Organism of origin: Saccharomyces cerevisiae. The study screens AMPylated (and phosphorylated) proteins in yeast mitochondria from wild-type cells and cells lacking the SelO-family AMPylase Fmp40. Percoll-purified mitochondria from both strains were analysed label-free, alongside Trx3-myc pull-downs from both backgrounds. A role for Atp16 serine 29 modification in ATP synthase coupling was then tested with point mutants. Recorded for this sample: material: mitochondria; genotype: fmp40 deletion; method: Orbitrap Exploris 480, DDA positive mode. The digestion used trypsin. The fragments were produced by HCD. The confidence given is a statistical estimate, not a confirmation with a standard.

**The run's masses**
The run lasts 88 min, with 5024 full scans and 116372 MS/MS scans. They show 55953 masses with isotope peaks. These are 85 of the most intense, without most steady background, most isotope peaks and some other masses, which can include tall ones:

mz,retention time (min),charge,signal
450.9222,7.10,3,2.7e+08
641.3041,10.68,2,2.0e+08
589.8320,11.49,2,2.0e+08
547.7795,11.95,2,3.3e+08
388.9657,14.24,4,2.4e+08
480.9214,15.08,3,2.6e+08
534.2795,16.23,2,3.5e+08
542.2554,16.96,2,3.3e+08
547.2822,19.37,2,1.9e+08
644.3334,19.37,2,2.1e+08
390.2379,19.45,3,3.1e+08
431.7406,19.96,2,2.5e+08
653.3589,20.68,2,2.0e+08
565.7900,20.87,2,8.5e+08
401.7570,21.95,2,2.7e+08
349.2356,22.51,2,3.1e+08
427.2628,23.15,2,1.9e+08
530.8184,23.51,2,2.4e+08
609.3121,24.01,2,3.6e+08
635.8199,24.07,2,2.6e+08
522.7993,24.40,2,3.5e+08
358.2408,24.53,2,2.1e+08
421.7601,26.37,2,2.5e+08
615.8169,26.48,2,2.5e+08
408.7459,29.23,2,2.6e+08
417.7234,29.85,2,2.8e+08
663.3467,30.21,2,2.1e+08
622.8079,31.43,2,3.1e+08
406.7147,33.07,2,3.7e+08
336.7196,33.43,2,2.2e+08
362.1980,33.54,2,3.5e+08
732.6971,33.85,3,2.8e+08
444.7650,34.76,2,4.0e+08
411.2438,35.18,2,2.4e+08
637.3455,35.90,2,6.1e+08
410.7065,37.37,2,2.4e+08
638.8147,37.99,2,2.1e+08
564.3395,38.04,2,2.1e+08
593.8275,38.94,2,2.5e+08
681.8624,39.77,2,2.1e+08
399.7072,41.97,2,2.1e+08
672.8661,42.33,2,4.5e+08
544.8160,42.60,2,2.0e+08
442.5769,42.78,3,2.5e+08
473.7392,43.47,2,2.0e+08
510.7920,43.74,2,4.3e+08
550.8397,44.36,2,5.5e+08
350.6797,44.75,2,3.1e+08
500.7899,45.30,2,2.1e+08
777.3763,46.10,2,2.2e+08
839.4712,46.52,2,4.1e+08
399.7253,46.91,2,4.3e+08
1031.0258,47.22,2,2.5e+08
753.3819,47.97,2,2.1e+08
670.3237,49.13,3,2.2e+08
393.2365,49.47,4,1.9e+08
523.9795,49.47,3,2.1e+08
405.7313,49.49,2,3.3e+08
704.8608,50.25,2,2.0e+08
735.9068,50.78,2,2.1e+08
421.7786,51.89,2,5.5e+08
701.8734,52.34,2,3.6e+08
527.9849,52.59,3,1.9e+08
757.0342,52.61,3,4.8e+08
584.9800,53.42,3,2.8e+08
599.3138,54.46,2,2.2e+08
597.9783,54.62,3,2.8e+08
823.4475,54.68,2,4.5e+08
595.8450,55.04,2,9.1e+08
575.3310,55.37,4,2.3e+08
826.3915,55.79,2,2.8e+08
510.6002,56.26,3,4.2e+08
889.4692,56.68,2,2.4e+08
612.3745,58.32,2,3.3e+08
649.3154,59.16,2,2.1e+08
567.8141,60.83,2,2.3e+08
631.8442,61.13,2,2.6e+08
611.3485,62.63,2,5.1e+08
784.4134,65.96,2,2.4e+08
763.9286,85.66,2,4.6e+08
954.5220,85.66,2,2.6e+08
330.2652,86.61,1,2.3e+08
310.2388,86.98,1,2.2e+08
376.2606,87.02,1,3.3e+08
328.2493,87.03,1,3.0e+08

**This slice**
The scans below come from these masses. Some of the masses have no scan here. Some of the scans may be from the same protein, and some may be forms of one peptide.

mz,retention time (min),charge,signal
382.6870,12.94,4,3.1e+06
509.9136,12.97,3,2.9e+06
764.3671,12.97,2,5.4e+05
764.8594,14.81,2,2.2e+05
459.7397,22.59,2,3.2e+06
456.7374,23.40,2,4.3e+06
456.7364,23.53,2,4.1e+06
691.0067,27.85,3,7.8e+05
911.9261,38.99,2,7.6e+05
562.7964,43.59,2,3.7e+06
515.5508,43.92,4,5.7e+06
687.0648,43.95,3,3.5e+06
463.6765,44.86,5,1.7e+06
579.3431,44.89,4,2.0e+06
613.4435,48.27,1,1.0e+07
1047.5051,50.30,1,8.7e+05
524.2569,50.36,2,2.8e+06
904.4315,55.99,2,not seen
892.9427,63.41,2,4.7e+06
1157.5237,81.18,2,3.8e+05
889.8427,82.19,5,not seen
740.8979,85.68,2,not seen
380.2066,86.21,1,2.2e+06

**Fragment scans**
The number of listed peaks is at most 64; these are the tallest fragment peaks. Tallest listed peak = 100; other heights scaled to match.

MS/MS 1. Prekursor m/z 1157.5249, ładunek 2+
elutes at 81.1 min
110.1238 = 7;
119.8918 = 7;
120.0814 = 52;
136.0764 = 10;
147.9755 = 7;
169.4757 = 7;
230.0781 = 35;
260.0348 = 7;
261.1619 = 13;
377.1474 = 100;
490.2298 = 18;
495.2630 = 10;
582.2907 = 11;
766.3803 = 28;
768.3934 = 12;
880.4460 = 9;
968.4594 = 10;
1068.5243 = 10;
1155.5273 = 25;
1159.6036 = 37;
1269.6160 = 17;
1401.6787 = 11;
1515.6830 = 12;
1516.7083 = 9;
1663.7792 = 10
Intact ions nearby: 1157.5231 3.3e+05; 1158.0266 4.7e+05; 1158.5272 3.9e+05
Best hit: NDFIYFDMLSTSNPSSSNFK, probability 90%
Source protein: Intermediate cleaving peptidase 55 (ICP55, P40051)
Peak annotations: 120.0814 = immonium F, 136.0764 = immonium Y, 230.0781 = b2, 261.1619 = int(FI), 377.1474 = b3, 490.2298 = b4, 495.2630 = y4, 582.2907 = y5, 766.3803 = y7, 1155.5273 = y11

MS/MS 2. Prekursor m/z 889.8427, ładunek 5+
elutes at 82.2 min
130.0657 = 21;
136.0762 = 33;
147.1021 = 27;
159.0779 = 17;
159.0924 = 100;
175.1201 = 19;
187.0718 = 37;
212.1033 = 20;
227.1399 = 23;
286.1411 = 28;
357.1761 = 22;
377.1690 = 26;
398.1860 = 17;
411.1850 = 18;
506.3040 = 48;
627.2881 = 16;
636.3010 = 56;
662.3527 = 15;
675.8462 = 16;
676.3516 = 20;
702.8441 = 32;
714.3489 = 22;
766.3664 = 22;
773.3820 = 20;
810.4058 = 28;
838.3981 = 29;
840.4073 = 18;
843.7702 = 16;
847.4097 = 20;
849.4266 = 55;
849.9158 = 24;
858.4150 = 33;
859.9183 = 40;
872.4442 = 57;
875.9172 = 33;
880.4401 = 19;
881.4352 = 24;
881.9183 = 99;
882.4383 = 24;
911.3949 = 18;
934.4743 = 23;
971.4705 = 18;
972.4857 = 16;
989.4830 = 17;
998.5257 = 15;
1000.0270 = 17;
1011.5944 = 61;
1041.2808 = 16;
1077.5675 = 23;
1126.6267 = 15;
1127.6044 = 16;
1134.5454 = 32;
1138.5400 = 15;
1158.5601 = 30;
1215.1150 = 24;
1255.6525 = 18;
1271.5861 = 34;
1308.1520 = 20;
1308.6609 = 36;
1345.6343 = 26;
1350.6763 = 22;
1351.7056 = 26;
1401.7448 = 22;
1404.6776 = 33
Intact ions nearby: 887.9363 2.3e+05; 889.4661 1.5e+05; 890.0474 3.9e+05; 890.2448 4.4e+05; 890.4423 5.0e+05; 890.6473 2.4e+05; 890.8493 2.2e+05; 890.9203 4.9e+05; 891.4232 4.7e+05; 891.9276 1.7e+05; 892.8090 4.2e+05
Best hit: DAVALEDKEYPNWLWSVLDSDHVVEHAAEDPEGQALLKR, probability 90%
Source protein: Large ribosomal subunit protein mL54 (MRPL37, P36532)
Peak annotations: 136.0762 = immonium Y, 159.0779 = a2, 159.0924 = immonium W, 175.1201 = y1, 187.0718 = b2, 286.1411 = b3, 357.1761 = b4, 398.1860 = int(PNW), 506.3040 = y9(2+), 766.3664 = b13(2+), 810.4058 = y22(3+), 872.4442 = y24(3+), 934.4743 = y25(3+), 971.4705 = b9, 1000.0270 = y18(2+), 1011.5944 = y9, 1126.6267 = y10, 1134.5454 = b10, 1158.5601 = y21(2+), 1215.1150 = y22(2+), 1255.6525 = y11, 1308.1520 = y24(2+), 1308.6609 = y24(2+) isotope, 1345.6343 = b12

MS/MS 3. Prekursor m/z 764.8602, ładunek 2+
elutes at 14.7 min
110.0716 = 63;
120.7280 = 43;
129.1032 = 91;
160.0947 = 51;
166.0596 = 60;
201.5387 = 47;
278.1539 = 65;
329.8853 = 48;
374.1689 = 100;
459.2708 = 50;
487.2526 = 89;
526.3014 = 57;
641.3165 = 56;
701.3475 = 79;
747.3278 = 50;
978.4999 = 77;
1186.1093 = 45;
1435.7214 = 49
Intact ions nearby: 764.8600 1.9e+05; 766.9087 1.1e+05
Best hit: ASN[Deamidated]NYSLHDIHEK, probability 50%; ASNN[Deamidated]YSLHDIHEK, probability 15%; another sequence or form, probability 35%
Source protein: Intermediate cleaving peptidase 55 (ICP55, P40051), if the peptide is right
Peak annotations for the leading candidate: 110.0716 = immonium H, 129.1032 = y1-H2O, 526.3014 = y4, 641.3165 = y5, 978.4999 = y8

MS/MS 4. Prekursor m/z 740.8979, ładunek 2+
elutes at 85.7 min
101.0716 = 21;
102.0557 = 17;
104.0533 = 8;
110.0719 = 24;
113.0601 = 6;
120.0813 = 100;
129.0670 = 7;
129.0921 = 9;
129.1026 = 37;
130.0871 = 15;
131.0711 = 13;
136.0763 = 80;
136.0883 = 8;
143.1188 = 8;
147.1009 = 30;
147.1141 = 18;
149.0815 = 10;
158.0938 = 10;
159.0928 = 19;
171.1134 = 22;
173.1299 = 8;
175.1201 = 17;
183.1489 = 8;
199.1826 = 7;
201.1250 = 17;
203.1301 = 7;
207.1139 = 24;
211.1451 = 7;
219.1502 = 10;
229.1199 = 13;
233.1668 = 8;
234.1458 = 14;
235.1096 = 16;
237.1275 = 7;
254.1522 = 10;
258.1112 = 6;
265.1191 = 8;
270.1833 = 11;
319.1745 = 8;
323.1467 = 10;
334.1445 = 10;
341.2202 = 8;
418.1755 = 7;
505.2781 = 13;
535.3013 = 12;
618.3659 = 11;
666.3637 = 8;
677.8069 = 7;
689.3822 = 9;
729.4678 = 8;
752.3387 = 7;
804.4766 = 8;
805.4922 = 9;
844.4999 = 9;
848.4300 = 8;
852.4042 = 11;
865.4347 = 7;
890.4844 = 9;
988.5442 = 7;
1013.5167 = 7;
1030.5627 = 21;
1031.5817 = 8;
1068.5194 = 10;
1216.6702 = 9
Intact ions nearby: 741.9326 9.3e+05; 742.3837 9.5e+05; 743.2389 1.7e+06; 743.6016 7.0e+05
Best hit: YTSVWDALVTIGR, probability 90%
Source protein: Uncharacterized mitochondrial carrier YPR011C (YPR011C, Q12251)
Peak annotations: 136.0763 = immonium Y, 158.0938 = y1-NH3, 159.0928 = immonium W, 175.1201 = y1, 237.1275 = a2, 265.1191 = b2, 334.1445 = b3-H2O, 729.4678 = y7, 752.3387 = b6, 844.4999 = y8, 1030.5627 = y9, 1216.6702 = y11

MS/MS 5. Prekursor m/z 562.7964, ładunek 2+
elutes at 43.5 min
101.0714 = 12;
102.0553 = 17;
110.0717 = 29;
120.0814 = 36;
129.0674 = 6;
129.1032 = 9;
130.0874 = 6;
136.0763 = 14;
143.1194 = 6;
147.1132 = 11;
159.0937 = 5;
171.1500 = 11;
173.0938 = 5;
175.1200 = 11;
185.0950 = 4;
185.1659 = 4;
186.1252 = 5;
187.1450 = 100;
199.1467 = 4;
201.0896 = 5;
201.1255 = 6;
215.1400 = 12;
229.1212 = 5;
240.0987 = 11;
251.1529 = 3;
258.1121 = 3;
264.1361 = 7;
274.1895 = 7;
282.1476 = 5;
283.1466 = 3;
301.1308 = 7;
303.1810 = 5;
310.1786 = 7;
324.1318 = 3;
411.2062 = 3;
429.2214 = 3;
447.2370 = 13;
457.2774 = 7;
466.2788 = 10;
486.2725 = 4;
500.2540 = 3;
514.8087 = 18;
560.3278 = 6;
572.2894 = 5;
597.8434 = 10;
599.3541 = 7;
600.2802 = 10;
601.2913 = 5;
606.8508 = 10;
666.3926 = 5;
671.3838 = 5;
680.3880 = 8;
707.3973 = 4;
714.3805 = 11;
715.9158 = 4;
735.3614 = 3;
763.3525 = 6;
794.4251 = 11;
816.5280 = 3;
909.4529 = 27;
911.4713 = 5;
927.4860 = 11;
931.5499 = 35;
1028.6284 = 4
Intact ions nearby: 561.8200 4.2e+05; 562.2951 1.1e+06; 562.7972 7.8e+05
Best hit: TLDSFLHYK as its M+1 isotope, probability 99%
Source protein: Intermediate cleaving peptidase 55 (ICP55, P40051) (or a close relative)
Peak annotations: 110.0717 = immonium H, 120.0814 = immonium F, 129.1032 = y1-H2O, 130.0874 = y1-NH3, 136.0763 = immonium Y, 147.1132 = y1, 187.1450 = a2, 201.1255 = int(LD-CO), 215.1400 = b2, 229.1212 = int(LD), 251.1529 = int(LH), 301.1308 = int(HY), 310.1786 = y2, 447.2370 = y3, 560.3278 = y4, 707.3973 = y5, 794.4251 = y6, 909.4529 = y7

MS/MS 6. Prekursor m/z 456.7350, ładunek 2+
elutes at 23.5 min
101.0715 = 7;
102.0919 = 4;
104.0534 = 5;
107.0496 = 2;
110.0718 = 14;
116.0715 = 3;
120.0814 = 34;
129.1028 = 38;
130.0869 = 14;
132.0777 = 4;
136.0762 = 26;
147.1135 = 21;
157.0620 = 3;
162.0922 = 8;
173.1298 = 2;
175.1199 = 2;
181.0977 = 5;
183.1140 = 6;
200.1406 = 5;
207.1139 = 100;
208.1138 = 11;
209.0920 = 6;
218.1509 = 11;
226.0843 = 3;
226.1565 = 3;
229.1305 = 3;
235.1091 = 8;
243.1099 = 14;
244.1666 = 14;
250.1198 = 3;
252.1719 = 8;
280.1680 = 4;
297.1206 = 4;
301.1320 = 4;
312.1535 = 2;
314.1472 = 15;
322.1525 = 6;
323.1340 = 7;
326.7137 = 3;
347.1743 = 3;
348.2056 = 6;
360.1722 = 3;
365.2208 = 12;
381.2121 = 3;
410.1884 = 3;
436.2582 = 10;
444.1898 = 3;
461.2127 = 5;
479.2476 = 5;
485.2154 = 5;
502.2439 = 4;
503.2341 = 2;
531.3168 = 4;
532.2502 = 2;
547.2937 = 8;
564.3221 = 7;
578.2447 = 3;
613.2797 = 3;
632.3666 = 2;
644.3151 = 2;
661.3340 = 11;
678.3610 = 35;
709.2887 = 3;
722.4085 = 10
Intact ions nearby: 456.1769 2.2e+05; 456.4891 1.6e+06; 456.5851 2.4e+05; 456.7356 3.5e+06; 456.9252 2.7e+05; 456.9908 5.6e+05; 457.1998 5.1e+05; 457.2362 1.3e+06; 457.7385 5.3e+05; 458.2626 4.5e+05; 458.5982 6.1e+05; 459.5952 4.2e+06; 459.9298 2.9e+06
Best hit: SFNQAFAK, probability 99%
Source protein: Intermediate cleaving peptidase 55 (ICP55, P40051)
Peak annotations: 101.0715 = immonium Q, 120.0814 = immonium F, 129.1028 = y1-H2O, 130.0869 = y1-NH3, 147.1135 = y1, 200.1406 = y2-H2O, 207.1139 = a2, 218.1509 = y2, 235.1091 = b2, 243.1099 = int(NQ), 314.1472 = int(NQA), 347.1743 = int(QAF), 365.2208 = y3, 436.2582 = y4, 547.2937 = y5-NH3, 564.3221 = y5, 661.3340 = y6-NH3, 678.3610 = y6

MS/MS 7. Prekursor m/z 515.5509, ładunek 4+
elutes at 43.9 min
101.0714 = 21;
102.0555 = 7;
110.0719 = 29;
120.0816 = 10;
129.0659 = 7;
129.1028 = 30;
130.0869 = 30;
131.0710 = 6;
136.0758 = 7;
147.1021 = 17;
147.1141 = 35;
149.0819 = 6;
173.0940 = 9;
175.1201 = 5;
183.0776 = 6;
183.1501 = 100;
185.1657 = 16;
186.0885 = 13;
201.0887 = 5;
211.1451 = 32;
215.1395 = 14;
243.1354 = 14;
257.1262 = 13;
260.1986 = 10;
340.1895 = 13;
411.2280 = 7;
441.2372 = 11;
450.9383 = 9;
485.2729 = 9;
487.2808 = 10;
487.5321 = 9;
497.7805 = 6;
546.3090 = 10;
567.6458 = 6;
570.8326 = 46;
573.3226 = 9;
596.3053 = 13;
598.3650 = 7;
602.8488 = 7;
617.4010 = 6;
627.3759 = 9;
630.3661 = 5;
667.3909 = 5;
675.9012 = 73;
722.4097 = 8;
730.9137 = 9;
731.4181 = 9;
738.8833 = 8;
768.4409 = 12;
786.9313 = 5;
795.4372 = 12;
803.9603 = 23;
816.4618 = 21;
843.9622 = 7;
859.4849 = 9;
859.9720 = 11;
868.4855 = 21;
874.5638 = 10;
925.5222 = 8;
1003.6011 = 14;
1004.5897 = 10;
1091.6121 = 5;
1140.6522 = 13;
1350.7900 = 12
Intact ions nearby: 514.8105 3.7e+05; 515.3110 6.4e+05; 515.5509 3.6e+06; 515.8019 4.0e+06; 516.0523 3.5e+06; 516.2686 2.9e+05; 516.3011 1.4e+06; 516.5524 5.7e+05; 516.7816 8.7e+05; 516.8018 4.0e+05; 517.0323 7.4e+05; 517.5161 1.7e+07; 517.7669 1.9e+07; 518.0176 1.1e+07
Best hit: IPIEAGQPLHETRPFLIK, probability 99%
Source protein: Intermediate cleaving peptidase 55 (ICP55, P40051)
Peak annotations: 101.0714 = immonium Q, 102.0555 = immonium E, 110.0719 = immonium H, 120.0816 = immonium F, 129.0659 = int(AG), 129.1028 = y1-H2O, 130.0869 = y1-NH3, 147.1141 = y1, 173.0940 = int(EA-CO), 183.0776 = int(EA-H2O), 183.1501 = a2, 186.0885 = int(GQ), 201.0887 = int(EA), 211.1451 = b2, 215.1395 = int(IE-CO), 243.1354 = int(IE), 257.1262 = int(AGQ), 260.1986 = y2, 340.1895 = int(PIE), 411.2280 = int(PIEA), 450.9383 = y11(3+), 487.2808 = y17(4+), 487.5321 = y17(4+) isotope, 570.8326 = y9(2+), 596.3053 = int(PIEAGQ), 617.4010 = y5, 627.3759 = y10(2+), 667.3909 = y11-NH3(2+), 675.9012 = y11(2+), 731.4181 = y12-NH3(2+), 768.4409 = y13(2+), 795.4372 = y14-NH3(2+), 803.9603 = y14(2+), 843.9622 = b15(2+), 859.4849 = y15-H2O(2+), 859.9720 = y15-NH3(2+), 868.4855 = y15(2+), 874.5638 = y7, 1003.6011 = y8, 1140.6522 = y9, 1350.7900 = y11

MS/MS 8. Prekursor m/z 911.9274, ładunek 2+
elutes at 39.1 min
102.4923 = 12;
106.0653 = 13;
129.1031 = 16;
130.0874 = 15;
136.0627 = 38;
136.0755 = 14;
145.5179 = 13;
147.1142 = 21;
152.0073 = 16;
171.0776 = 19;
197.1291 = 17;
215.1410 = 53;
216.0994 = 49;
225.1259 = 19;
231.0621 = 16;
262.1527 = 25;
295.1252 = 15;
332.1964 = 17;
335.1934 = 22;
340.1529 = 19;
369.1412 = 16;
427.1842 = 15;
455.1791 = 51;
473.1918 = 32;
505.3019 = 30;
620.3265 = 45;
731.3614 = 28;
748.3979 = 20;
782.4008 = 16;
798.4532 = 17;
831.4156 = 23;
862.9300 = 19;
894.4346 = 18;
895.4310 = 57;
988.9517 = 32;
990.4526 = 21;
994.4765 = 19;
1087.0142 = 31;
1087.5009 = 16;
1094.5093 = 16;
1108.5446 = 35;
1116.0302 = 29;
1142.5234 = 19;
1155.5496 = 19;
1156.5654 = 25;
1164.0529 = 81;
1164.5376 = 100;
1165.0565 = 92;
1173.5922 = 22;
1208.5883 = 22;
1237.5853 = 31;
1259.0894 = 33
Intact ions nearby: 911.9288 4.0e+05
Best hit: EIDDLENVM[Oxidation]QN[Deamidated]GLSTK, probability 99%
Source protein: Intermediate cleaving peptidase 55 (ICP55, P40051)
Peak annotations: 129.1031 = y1-H2O, 130.0874 = y1-NH3, 147.1142 = y1, 215.1410 = a2, 225.1259 = b2-H2O, 335.1934 = y3, 340.1529 = b3-H2O, 455.1791 = b4-H2O, 473.1918 = b4, 505.3019 = y5, 620.3265 = y6, 731.3614 = y7-NH3, 748.3979 = y7, 895.4310 = y8, 994.4765 = y9, 1108.5446 = y10, 1173.5922 = y11-CH4SO, 1237.5853 = y11

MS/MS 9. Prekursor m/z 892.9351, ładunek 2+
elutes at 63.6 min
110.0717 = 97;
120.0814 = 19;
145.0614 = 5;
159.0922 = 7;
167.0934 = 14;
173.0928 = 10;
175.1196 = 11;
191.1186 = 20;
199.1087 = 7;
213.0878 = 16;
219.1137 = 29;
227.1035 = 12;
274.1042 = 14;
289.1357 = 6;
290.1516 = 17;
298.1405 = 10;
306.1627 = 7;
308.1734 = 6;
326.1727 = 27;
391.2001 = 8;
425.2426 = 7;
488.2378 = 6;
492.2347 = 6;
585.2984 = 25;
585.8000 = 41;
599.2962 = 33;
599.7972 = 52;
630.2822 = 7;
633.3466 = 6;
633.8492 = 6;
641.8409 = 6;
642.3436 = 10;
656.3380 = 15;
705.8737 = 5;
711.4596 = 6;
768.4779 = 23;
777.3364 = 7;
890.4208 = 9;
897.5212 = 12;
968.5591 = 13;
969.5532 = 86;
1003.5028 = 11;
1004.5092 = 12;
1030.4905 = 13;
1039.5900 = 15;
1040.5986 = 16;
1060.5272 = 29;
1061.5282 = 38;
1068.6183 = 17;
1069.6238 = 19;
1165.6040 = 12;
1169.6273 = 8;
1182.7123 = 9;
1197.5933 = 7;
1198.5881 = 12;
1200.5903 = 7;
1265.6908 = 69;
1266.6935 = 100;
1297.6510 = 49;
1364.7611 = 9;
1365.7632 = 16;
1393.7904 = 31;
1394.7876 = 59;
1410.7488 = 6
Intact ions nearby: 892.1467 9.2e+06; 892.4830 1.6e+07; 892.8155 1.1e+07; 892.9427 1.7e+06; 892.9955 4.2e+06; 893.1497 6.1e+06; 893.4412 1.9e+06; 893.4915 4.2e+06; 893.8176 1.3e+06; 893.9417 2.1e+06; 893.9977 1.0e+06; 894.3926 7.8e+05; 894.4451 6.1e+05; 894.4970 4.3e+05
Best hit: SGELTPGISALEYYER, probability 60%; another sequence or form, probability 40%
Source protein: Intermediate cleaving peptidase 55 (ICP55, P40051), if the peptide is right
Peak annotations: 145.0614 = b2, 175.1196 = y1, 274.1042 = b3, 488.2378 = b5, 585.2984 = b6, 630.2822 = y4, 1030.4905 = y8, 1200.5903 = y10, 1297.6510 = y11

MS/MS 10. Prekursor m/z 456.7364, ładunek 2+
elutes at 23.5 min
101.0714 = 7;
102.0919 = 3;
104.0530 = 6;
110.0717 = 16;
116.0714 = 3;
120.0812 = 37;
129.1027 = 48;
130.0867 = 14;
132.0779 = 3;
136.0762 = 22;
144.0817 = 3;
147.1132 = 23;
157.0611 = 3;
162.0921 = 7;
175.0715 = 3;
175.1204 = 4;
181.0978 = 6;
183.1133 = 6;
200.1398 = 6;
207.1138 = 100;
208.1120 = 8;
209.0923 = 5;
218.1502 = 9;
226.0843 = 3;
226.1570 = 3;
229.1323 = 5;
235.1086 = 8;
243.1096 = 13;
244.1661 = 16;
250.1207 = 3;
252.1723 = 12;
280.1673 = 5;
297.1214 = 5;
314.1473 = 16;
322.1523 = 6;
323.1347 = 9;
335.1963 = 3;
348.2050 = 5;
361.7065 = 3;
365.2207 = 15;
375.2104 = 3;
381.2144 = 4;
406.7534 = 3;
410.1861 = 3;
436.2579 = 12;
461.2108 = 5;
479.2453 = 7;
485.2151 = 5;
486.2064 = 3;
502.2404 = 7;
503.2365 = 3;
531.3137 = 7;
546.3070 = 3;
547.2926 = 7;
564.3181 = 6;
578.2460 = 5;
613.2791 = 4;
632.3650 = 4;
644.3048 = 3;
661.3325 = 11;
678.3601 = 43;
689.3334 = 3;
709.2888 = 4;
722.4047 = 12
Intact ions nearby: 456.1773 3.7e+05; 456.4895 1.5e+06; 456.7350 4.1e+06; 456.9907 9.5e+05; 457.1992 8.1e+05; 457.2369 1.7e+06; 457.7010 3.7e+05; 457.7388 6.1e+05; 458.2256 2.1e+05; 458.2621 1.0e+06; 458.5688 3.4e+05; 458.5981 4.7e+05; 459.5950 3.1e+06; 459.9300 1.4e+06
The same precursor as scan 6 and at about the same time. Recurring here: that scan's b2, y1, y2, y3, y4, y5 and y6.
Best hit: SFNQAFAK, probability 99%
Source protein: Intermediate cleaving peptidase 55 (ICP55, P40051)
Peak annotations: 101.0714 = immonium Q, 120.0812 = immonium F, 129.1027 = y1-H2O, 130.0867 = y1-NH3, 147.1132 = y1, 200.1398 = y2-H2O, 207.1138 = a2, 218.1502 = y2, 235.1086 = b2, 243.1096 = int(NQ), 314.1473 = int(NQA), 365.2207 = y3, 436.2579 = y4, 547.2926 = y5-NH3, 564.3181 = y5, 661.3325 = y6-NH3, 678.3601 = y6

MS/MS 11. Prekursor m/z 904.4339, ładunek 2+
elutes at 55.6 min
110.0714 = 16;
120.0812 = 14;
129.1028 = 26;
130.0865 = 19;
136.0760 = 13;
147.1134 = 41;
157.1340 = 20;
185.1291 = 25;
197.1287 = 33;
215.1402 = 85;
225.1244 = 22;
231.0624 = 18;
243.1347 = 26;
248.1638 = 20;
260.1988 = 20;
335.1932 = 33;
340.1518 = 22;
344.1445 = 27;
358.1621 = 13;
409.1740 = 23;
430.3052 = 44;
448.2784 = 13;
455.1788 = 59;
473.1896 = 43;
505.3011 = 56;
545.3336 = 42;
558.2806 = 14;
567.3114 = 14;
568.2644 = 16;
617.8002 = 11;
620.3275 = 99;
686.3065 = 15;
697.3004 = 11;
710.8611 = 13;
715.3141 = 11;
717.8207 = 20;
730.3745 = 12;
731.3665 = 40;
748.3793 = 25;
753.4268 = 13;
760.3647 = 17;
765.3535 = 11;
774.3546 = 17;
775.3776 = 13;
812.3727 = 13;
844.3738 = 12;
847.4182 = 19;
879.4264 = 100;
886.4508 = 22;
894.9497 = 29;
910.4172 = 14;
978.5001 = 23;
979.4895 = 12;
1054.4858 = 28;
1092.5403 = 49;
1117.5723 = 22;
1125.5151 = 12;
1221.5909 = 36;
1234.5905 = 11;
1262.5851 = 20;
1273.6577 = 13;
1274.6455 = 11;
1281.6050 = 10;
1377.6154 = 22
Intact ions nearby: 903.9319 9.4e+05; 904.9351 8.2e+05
Best hit: EIDDLENVMQN[Deamidated]GLSTK as its M+1 isotope, probability 90%
Source protein: Intermediate cleaving peptidase 55 (ICP55, P40051)
Peak annotations: 129.1028 = y1-H2O, 130.0865 = y1-NH3, 147.1134 = y1, 215.1402 = a2, 225.1244 = b2-H2O, 231.0624 = int(DD), 243.1347 = b2, 248.1638 = y2, 335.1932 = y3, 340.1518 = b3-H2O, 344.1445 = int(IDD), 358.1621 = b3, 448.2784 = y4, 455.1788 = b4-H2O, 473.1896 = b4, 505.3011 = y5, 568.2644 = b5-H2O, 620.3275 = y6, 697.3004 = b6-H2O, 715.3141 = b6, 730.3745 = y7-H2O, 731.3665 = y7-NH3, 748.3793 = y7, 774.3546 = y14-NH3(2+), 879.4264 = y8, 910.4172 = b8-H2O, 978.5001 = y9, 1092.5403 = y10, 1221.5909 = y11

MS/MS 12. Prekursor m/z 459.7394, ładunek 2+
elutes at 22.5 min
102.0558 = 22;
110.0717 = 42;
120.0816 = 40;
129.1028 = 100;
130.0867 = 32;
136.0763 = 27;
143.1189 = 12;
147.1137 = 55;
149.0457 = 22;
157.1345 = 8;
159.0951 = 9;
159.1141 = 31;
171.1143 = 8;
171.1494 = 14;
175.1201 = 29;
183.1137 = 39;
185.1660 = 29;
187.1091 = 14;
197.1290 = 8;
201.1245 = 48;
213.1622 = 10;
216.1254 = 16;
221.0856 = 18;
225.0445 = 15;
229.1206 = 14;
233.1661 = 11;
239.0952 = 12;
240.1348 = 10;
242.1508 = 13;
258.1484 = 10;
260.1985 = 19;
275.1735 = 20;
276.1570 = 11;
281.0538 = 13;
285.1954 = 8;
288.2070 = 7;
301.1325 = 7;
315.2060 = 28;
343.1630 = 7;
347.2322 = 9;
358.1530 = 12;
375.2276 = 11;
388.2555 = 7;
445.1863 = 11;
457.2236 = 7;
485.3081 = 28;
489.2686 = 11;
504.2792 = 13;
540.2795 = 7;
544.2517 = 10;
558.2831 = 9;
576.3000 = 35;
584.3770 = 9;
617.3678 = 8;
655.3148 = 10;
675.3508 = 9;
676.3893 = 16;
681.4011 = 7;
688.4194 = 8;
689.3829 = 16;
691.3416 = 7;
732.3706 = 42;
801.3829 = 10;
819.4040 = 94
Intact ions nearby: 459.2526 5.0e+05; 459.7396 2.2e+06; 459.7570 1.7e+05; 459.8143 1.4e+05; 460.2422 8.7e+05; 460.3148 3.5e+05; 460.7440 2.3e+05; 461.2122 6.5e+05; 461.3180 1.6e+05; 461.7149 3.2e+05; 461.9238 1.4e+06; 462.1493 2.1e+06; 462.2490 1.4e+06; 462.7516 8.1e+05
Best hit: VSGWNVEK, probability 99%
Source protein: Intermediate cleaving peptidase 55 (ICP55, P40051)
Peak annotations: 102.0558 = immonium E, 129.1028 = y1-H2O, 130.0867 = y1-NH3, 147.1137 = y1, 159.0951 = immonium W, 159.1141 = a2, 187.1091 = b2, 258.1484 = y2-H2O, 276.1570 = y2, 343.1630 = int(NVE), 358.1530 = int(GWN), 375.2276 = y3, 445.1863 = int(SGWN), 457.2236 = int(GWNV), 489.2686 = y4, 544.2517 = b5, 675.3508 = y5, 732.3706 = y6, 819.4040 = y7

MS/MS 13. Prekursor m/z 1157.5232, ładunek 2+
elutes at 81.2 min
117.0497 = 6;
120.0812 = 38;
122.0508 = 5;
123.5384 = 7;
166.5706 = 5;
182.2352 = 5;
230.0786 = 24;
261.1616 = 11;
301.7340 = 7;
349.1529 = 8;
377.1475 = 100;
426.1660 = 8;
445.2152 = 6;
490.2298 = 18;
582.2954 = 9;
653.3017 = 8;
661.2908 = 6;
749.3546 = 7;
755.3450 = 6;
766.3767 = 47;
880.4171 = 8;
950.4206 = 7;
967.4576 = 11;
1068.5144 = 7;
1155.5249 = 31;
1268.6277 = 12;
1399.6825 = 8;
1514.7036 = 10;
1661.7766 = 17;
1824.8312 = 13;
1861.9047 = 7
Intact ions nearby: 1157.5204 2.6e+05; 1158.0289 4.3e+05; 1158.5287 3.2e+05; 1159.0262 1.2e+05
Same precursor as scan 1 and at about the same time. Shared peaks include that scan's b2, b3, b4, y5, y7 and y11.
Best hit: NDFIYFDMLSTSNPSSSNFK, probability 99%
Source protein: Intermediate cleaving peptidase 55 (ICP55, P40051)
Peak annotations: 120.0812 = immonium F, 230.0786 = b2, 261.1616 = int(FI), 349.1529 = a3, 377.1475 = b3, 490.2298 = b4, 582.2954 = y5, 653.3017 = b5, 749.3546 = y7-NH3, 766.3767 = y7, 880.4171 = y8, 950.4206 = y9-NH3, 967.4576 = y9, 1068.5144 = y10, 1155.5249 = y11, 1268.6277 = y12, 1399.6825 = y13, 1514.7036 = y14, 1661.7766 = y15, 1824.8312 = y16

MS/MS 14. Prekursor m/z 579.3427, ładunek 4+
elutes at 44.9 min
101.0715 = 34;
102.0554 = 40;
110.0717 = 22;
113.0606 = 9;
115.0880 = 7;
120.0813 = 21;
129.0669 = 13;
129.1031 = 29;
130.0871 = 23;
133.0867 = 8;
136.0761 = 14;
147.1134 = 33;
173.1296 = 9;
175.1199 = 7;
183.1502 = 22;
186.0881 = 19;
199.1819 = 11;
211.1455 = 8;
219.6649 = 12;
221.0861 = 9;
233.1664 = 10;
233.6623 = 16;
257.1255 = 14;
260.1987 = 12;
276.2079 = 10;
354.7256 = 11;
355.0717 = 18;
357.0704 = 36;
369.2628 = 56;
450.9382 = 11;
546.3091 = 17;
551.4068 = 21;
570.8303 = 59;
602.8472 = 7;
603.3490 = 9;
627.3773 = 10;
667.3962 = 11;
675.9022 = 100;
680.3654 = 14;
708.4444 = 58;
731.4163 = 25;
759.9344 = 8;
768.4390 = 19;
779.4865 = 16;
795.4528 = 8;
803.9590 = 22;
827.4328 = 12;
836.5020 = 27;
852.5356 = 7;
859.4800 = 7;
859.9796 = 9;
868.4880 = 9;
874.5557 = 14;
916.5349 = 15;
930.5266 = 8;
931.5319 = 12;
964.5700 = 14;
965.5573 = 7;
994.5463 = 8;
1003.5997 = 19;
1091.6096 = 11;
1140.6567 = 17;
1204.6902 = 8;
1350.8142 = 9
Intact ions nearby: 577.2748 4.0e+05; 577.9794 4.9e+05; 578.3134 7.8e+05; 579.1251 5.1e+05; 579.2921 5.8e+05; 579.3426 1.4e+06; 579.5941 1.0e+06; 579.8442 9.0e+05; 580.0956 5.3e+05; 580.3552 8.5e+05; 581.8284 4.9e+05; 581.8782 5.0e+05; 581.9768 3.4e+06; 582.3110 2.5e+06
Against scan 7, this peptide measures about 255.17 Da heavier. Recurring here: that scan's y9(2+), y10(2+), y11, y11(2+), y11(3+), y13(2+), y14(2+) and y15(2+).
Best hit: VRIPIEAGQPLHETRPFLIK, probability 99%
Source protein: Intermediate cleaving peptidase 55 (ICP55, P40051)
Peak annotations: 101.0715 = immonium Q, 102.0554 = immonium E, 110.0717 = immonium H, 120.0813 = immonium F, 129.0669 = int(AG), 129.1031 = y1-H2O, 130.0871 = y1-NH3, 147.1134 = y1, 183.1502 = int(IP-CO), 186.0881 = int(GQ), 211.1455 = int(IP), 233.6623 = b4(2+), 257.1255 = int(AGQ), 260.1987 = y2, 354.7256 = b6(2+), 369.2628 = b3, 450.9382 = y11(3+), 570.8303 = y9(2+), 627.3773 = y10(2+), 667.3962 = y11-NH3(2+), 675.9022 = y11(2+), 708.4444 = b6, 731.4163 = y12-NH3(2+), 759.9344 = y13-NH3(2+), 768.4390 = y13(2+), 779.4865 = b7, 795.4528 = y14-NH3(2+), 803.9590 = y14(2+), 836.5020 = b8, 859.4800 = y15-H2O(2+), 859.9796 = y15-NH3(2+), 868.4880 = y15(2+), 874.5557 = y7, 964.5700 = b9, 1003.5997 = y8, 1140.6567 = y9, 1350.8142 = y11

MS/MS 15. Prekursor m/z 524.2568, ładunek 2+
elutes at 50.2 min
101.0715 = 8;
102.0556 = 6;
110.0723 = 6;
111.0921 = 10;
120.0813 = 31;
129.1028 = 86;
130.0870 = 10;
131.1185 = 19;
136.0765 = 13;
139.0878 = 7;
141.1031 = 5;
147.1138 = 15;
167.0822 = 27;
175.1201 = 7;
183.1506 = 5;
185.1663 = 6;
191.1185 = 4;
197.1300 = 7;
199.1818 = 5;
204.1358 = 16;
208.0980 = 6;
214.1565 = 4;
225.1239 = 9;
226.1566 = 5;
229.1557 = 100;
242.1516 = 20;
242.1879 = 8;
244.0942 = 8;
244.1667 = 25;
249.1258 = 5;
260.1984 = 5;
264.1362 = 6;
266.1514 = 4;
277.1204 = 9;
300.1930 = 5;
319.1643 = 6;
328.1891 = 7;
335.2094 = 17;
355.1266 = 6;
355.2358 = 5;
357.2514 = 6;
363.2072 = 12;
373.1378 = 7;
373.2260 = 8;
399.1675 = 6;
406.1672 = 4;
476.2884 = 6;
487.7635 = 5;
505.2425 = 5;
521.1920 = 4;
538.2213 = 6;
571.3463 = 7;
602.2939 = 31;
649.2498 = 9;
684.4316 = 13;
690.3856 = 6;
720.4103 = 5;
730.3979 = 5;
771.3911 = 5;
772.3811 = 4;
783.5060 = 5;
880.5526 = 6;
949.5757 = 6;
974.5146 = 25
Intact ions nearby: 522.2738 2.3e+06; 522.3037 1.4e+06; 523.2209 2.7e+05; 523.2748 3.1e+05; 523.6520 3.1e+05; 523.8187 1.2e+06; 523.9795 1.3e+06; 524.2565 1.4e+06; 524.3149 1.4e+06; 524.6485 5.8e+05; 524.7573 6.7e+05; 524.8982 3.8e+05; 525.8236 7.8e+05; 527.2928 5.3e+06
Best hit: FEEDQVAPL, probability 99%
Source protein: Intermediate cleaving peptidase 55 (ICP55, P40051)
Peak annotations: 101.0715 = immonium Q, 102.0556 = immonium E, 120.0813 = immonium F, 229.1557 = y2, 249.1258 = a2, 277.1204 = b2, 300.1930 = y3, 355.1266 = int(EDQ-H2O), 373.1378 = int(EDQ), 406.1672 = b3, 521.1920 = b4, 649.2498 = b5, 771.3911 = y7
Apparently also in the isolation window: LQLLKPFKPWDGK (3+), giving 147.1138 = y1, 204.1358 = y2, 242.1516 = b2, 319.1643 = y3, 355.2358 = b3, 505.2425 = y4, 602.2939 = y5, 974.5146 = y8

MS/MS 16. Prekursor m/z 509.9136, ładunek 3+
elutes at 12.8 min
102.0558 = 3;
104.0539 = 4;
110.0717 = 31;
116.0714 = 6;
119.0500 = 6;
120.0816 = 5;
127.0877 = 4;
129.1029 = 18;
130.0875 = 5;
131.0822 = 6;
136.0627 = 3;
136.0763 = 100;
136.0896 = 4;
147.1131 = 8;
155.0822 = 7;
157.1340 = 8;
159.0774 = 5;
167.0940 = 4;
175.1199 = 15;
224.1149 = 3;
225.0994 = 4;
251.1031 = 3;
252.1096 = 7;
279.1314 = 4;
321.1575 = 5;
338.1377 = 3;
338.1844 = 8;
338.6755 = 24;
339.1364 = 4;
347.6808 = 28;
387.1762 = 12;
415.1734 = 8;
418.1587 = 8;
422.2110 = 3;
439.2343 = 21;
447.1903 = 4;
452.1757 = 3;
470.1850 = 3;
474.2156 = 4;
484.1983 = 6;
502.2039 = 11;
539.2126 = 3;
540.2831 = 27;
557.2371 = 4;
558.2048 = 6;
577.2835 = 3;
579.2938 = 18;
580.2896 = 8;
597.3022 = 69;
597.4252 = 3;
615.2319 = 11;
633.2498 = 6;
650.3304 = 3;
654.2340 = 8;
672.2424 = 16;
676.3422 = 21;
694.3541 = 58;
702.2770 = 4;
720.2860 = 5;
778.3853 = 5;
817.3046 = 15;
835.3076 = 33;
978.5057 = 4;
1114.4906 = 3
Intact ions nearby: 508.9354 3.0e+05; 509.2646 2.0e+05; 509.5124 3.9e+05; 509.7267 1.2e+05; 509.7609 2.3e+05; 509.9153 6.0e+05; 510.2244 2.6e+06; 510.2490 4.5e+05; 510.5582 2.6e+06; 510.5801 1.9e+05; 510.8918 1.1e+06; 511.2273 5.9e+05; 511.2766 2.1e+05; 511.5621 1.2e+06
Best hit: ASNNYSLHDIHEK, probability 90%
Source protein: Intermediate cleaving peptidase 55 (ICP55, P40051)
Peak annotations: 102.0558 = immonium E, 110.0717 = immonium H, 129.1029 = y1-H2O, 130.0875 = y1-NH3, 131.0822 = a2, 136.0763 = immonium Y, 147.1131 = y1, 159.0774 = b2, 338.1844 = int(SLH), 778.3853 = y6, 978.5057 = y8

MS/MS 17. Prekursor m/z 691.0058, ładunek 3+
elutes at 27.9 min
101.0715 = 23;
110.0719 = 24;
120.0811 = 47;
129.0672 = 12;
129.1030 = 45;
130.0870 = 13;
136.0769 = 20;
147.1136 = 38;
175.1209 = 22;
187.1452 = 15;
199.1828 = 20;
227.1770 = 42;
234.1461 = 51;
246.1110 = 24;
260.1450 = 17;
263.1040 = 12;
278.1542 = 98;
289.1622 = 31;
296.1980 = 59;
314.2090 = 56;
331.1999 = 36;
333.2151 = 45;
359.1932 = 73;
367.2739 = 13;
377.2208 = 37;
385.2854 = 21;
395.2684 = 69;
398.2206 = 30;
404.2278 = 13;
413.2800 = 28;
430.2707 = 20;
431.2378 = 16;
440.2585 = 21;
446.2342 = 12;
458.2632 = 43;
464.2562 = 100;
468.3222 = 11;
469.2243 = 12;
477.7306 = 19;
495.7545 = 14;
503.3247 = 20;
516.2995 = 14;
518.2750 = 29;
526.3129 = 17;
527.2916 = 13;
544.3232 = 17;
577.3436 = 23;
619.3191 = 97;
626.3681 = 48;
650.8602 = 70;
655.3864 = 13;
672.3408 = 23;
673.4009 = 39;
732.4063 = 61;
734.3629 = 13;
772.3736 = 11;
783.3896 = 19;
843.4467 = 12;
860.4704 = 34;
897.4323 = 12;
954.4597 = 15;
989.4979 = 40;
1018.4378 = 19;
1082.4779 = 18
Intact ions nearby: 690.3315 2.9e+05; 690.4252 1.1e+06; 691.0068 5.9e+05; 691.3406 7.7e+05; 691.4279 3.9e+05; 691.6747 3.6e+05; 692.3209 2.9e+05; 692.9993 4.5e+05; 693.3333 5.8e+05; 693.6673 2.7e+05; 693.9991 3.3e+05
Best hit: LFHVN[Deamidated]GNNGQEQLTNTQR, probability 70%; LFHVNGN[Deamidated]NGQEQLTNTQR, probability 20%; LFHVNGNN[Deamidated]GQEQLTNTQR, probability 5%
The site of the modification is ambiguous.
Source protein: Uncharacterized mitochondrial carrier YPR011C (YPR011C, Q12251)
Peak annotations for the leading candidate: 101.0715 = immonium Q, 110.0719 = immonium H, 120.0811 = immonium F, 175.1209 = y1, 398.2206 = b3, 404.2278 = y3, 469.2243 = b9-NH3(2+), 477.7306 = b9(2+), 518.2750 = y4, 619.3191 = y5, 732.4063 = y6, 783.3896 = b7, 843.4467 = y7-NH3, 860.4704 = y7, 897.4323 = b8, 954.4597 = b9, 989.4979 = y8

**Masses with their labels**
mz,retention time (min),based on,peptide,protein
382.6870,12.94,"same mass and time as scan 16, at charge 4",ASNNYSLHDIHEK,ICP55
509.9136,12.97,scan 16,ASNNYSLHDIHEK,ICP55
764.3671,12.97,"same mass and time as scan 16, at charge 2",ASNNYSLHDIHEK,ICP55
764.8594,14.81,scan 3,ASN[Deamidated]NYSLHDIHEK (uncertain),"ICP55, if the peptide is right"
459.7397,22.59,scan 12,VSGWNVEK,ICP55
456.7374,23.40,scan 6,SFNQAFAK,ICP55
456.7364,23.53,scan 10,SFNQAFAK,ICP55
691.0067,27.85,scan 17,LFHVN[Deamidated]GNNGQEQLTNTQR (site uncertain),YPR011C
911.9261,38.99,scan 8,EIDDLENVM[Oxidation]QN[Deamidated]GLSTK,ICP55
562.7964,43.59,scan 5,TLDSFLHYK as its M+1 isotope,ICP55 (or a close relative)
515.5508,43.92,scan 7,IPIEAGQPLHETRPFLIK,ICP55
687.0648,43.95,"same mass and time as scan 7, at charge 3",IPIEAGQPLHETRPFLIK,ICP55
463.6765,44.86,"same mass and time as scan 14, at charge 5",VRIPIEAGQPLHETRPFLIK,ICP55
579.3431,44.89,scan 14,VRIPIEAGQPLHETRPFLIK,ICP55
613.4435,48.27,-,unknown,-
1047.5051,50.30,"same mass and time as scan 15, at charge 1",FEEDQVAPL,ICP55
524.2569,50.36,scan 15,FEEDQVAPL,ICP55
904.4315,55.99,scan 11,EIDDLENVMQN[Deamidated]GLSTK as its M+1 isotope,ICP55
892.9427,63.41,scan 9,SGELTPGISALEYYER (uncertain),"ICP55, if the peptide is right"
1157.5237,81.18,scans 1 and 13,NDFIYFDMLSTSNPSSSNFK,ICP55
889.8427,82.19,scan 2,DAVALEDKEYPNWLWSVLDSDHVVEHAAEDPEGQALLKR,MRPL37
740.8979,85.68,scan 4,YTSVWDALVTIGR,YPR011C
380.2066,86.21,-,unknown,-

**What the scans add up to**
- Scans 1, 5, 6, 7, 8, 10, 11, 12, 13, 14, 15 and 16: 9 peptides of Intermediate cleaving peptidase 55 (ICP55, P40051). These scans cover residues 38-57, 188-207, 263-270, 277-285, 373-385, 402-409 and 487-511 of its 511 residues. 1 of the peptides could also come from a close relative. Scans 3 and 9 may belong here too.
- Scans 4 and 17: 2 peptides of Uncharacterized mitochondrial carrier YPR011C (YPR011C, Q12251). These scans cover residues 108-125 and 275-287 of its 326 residues.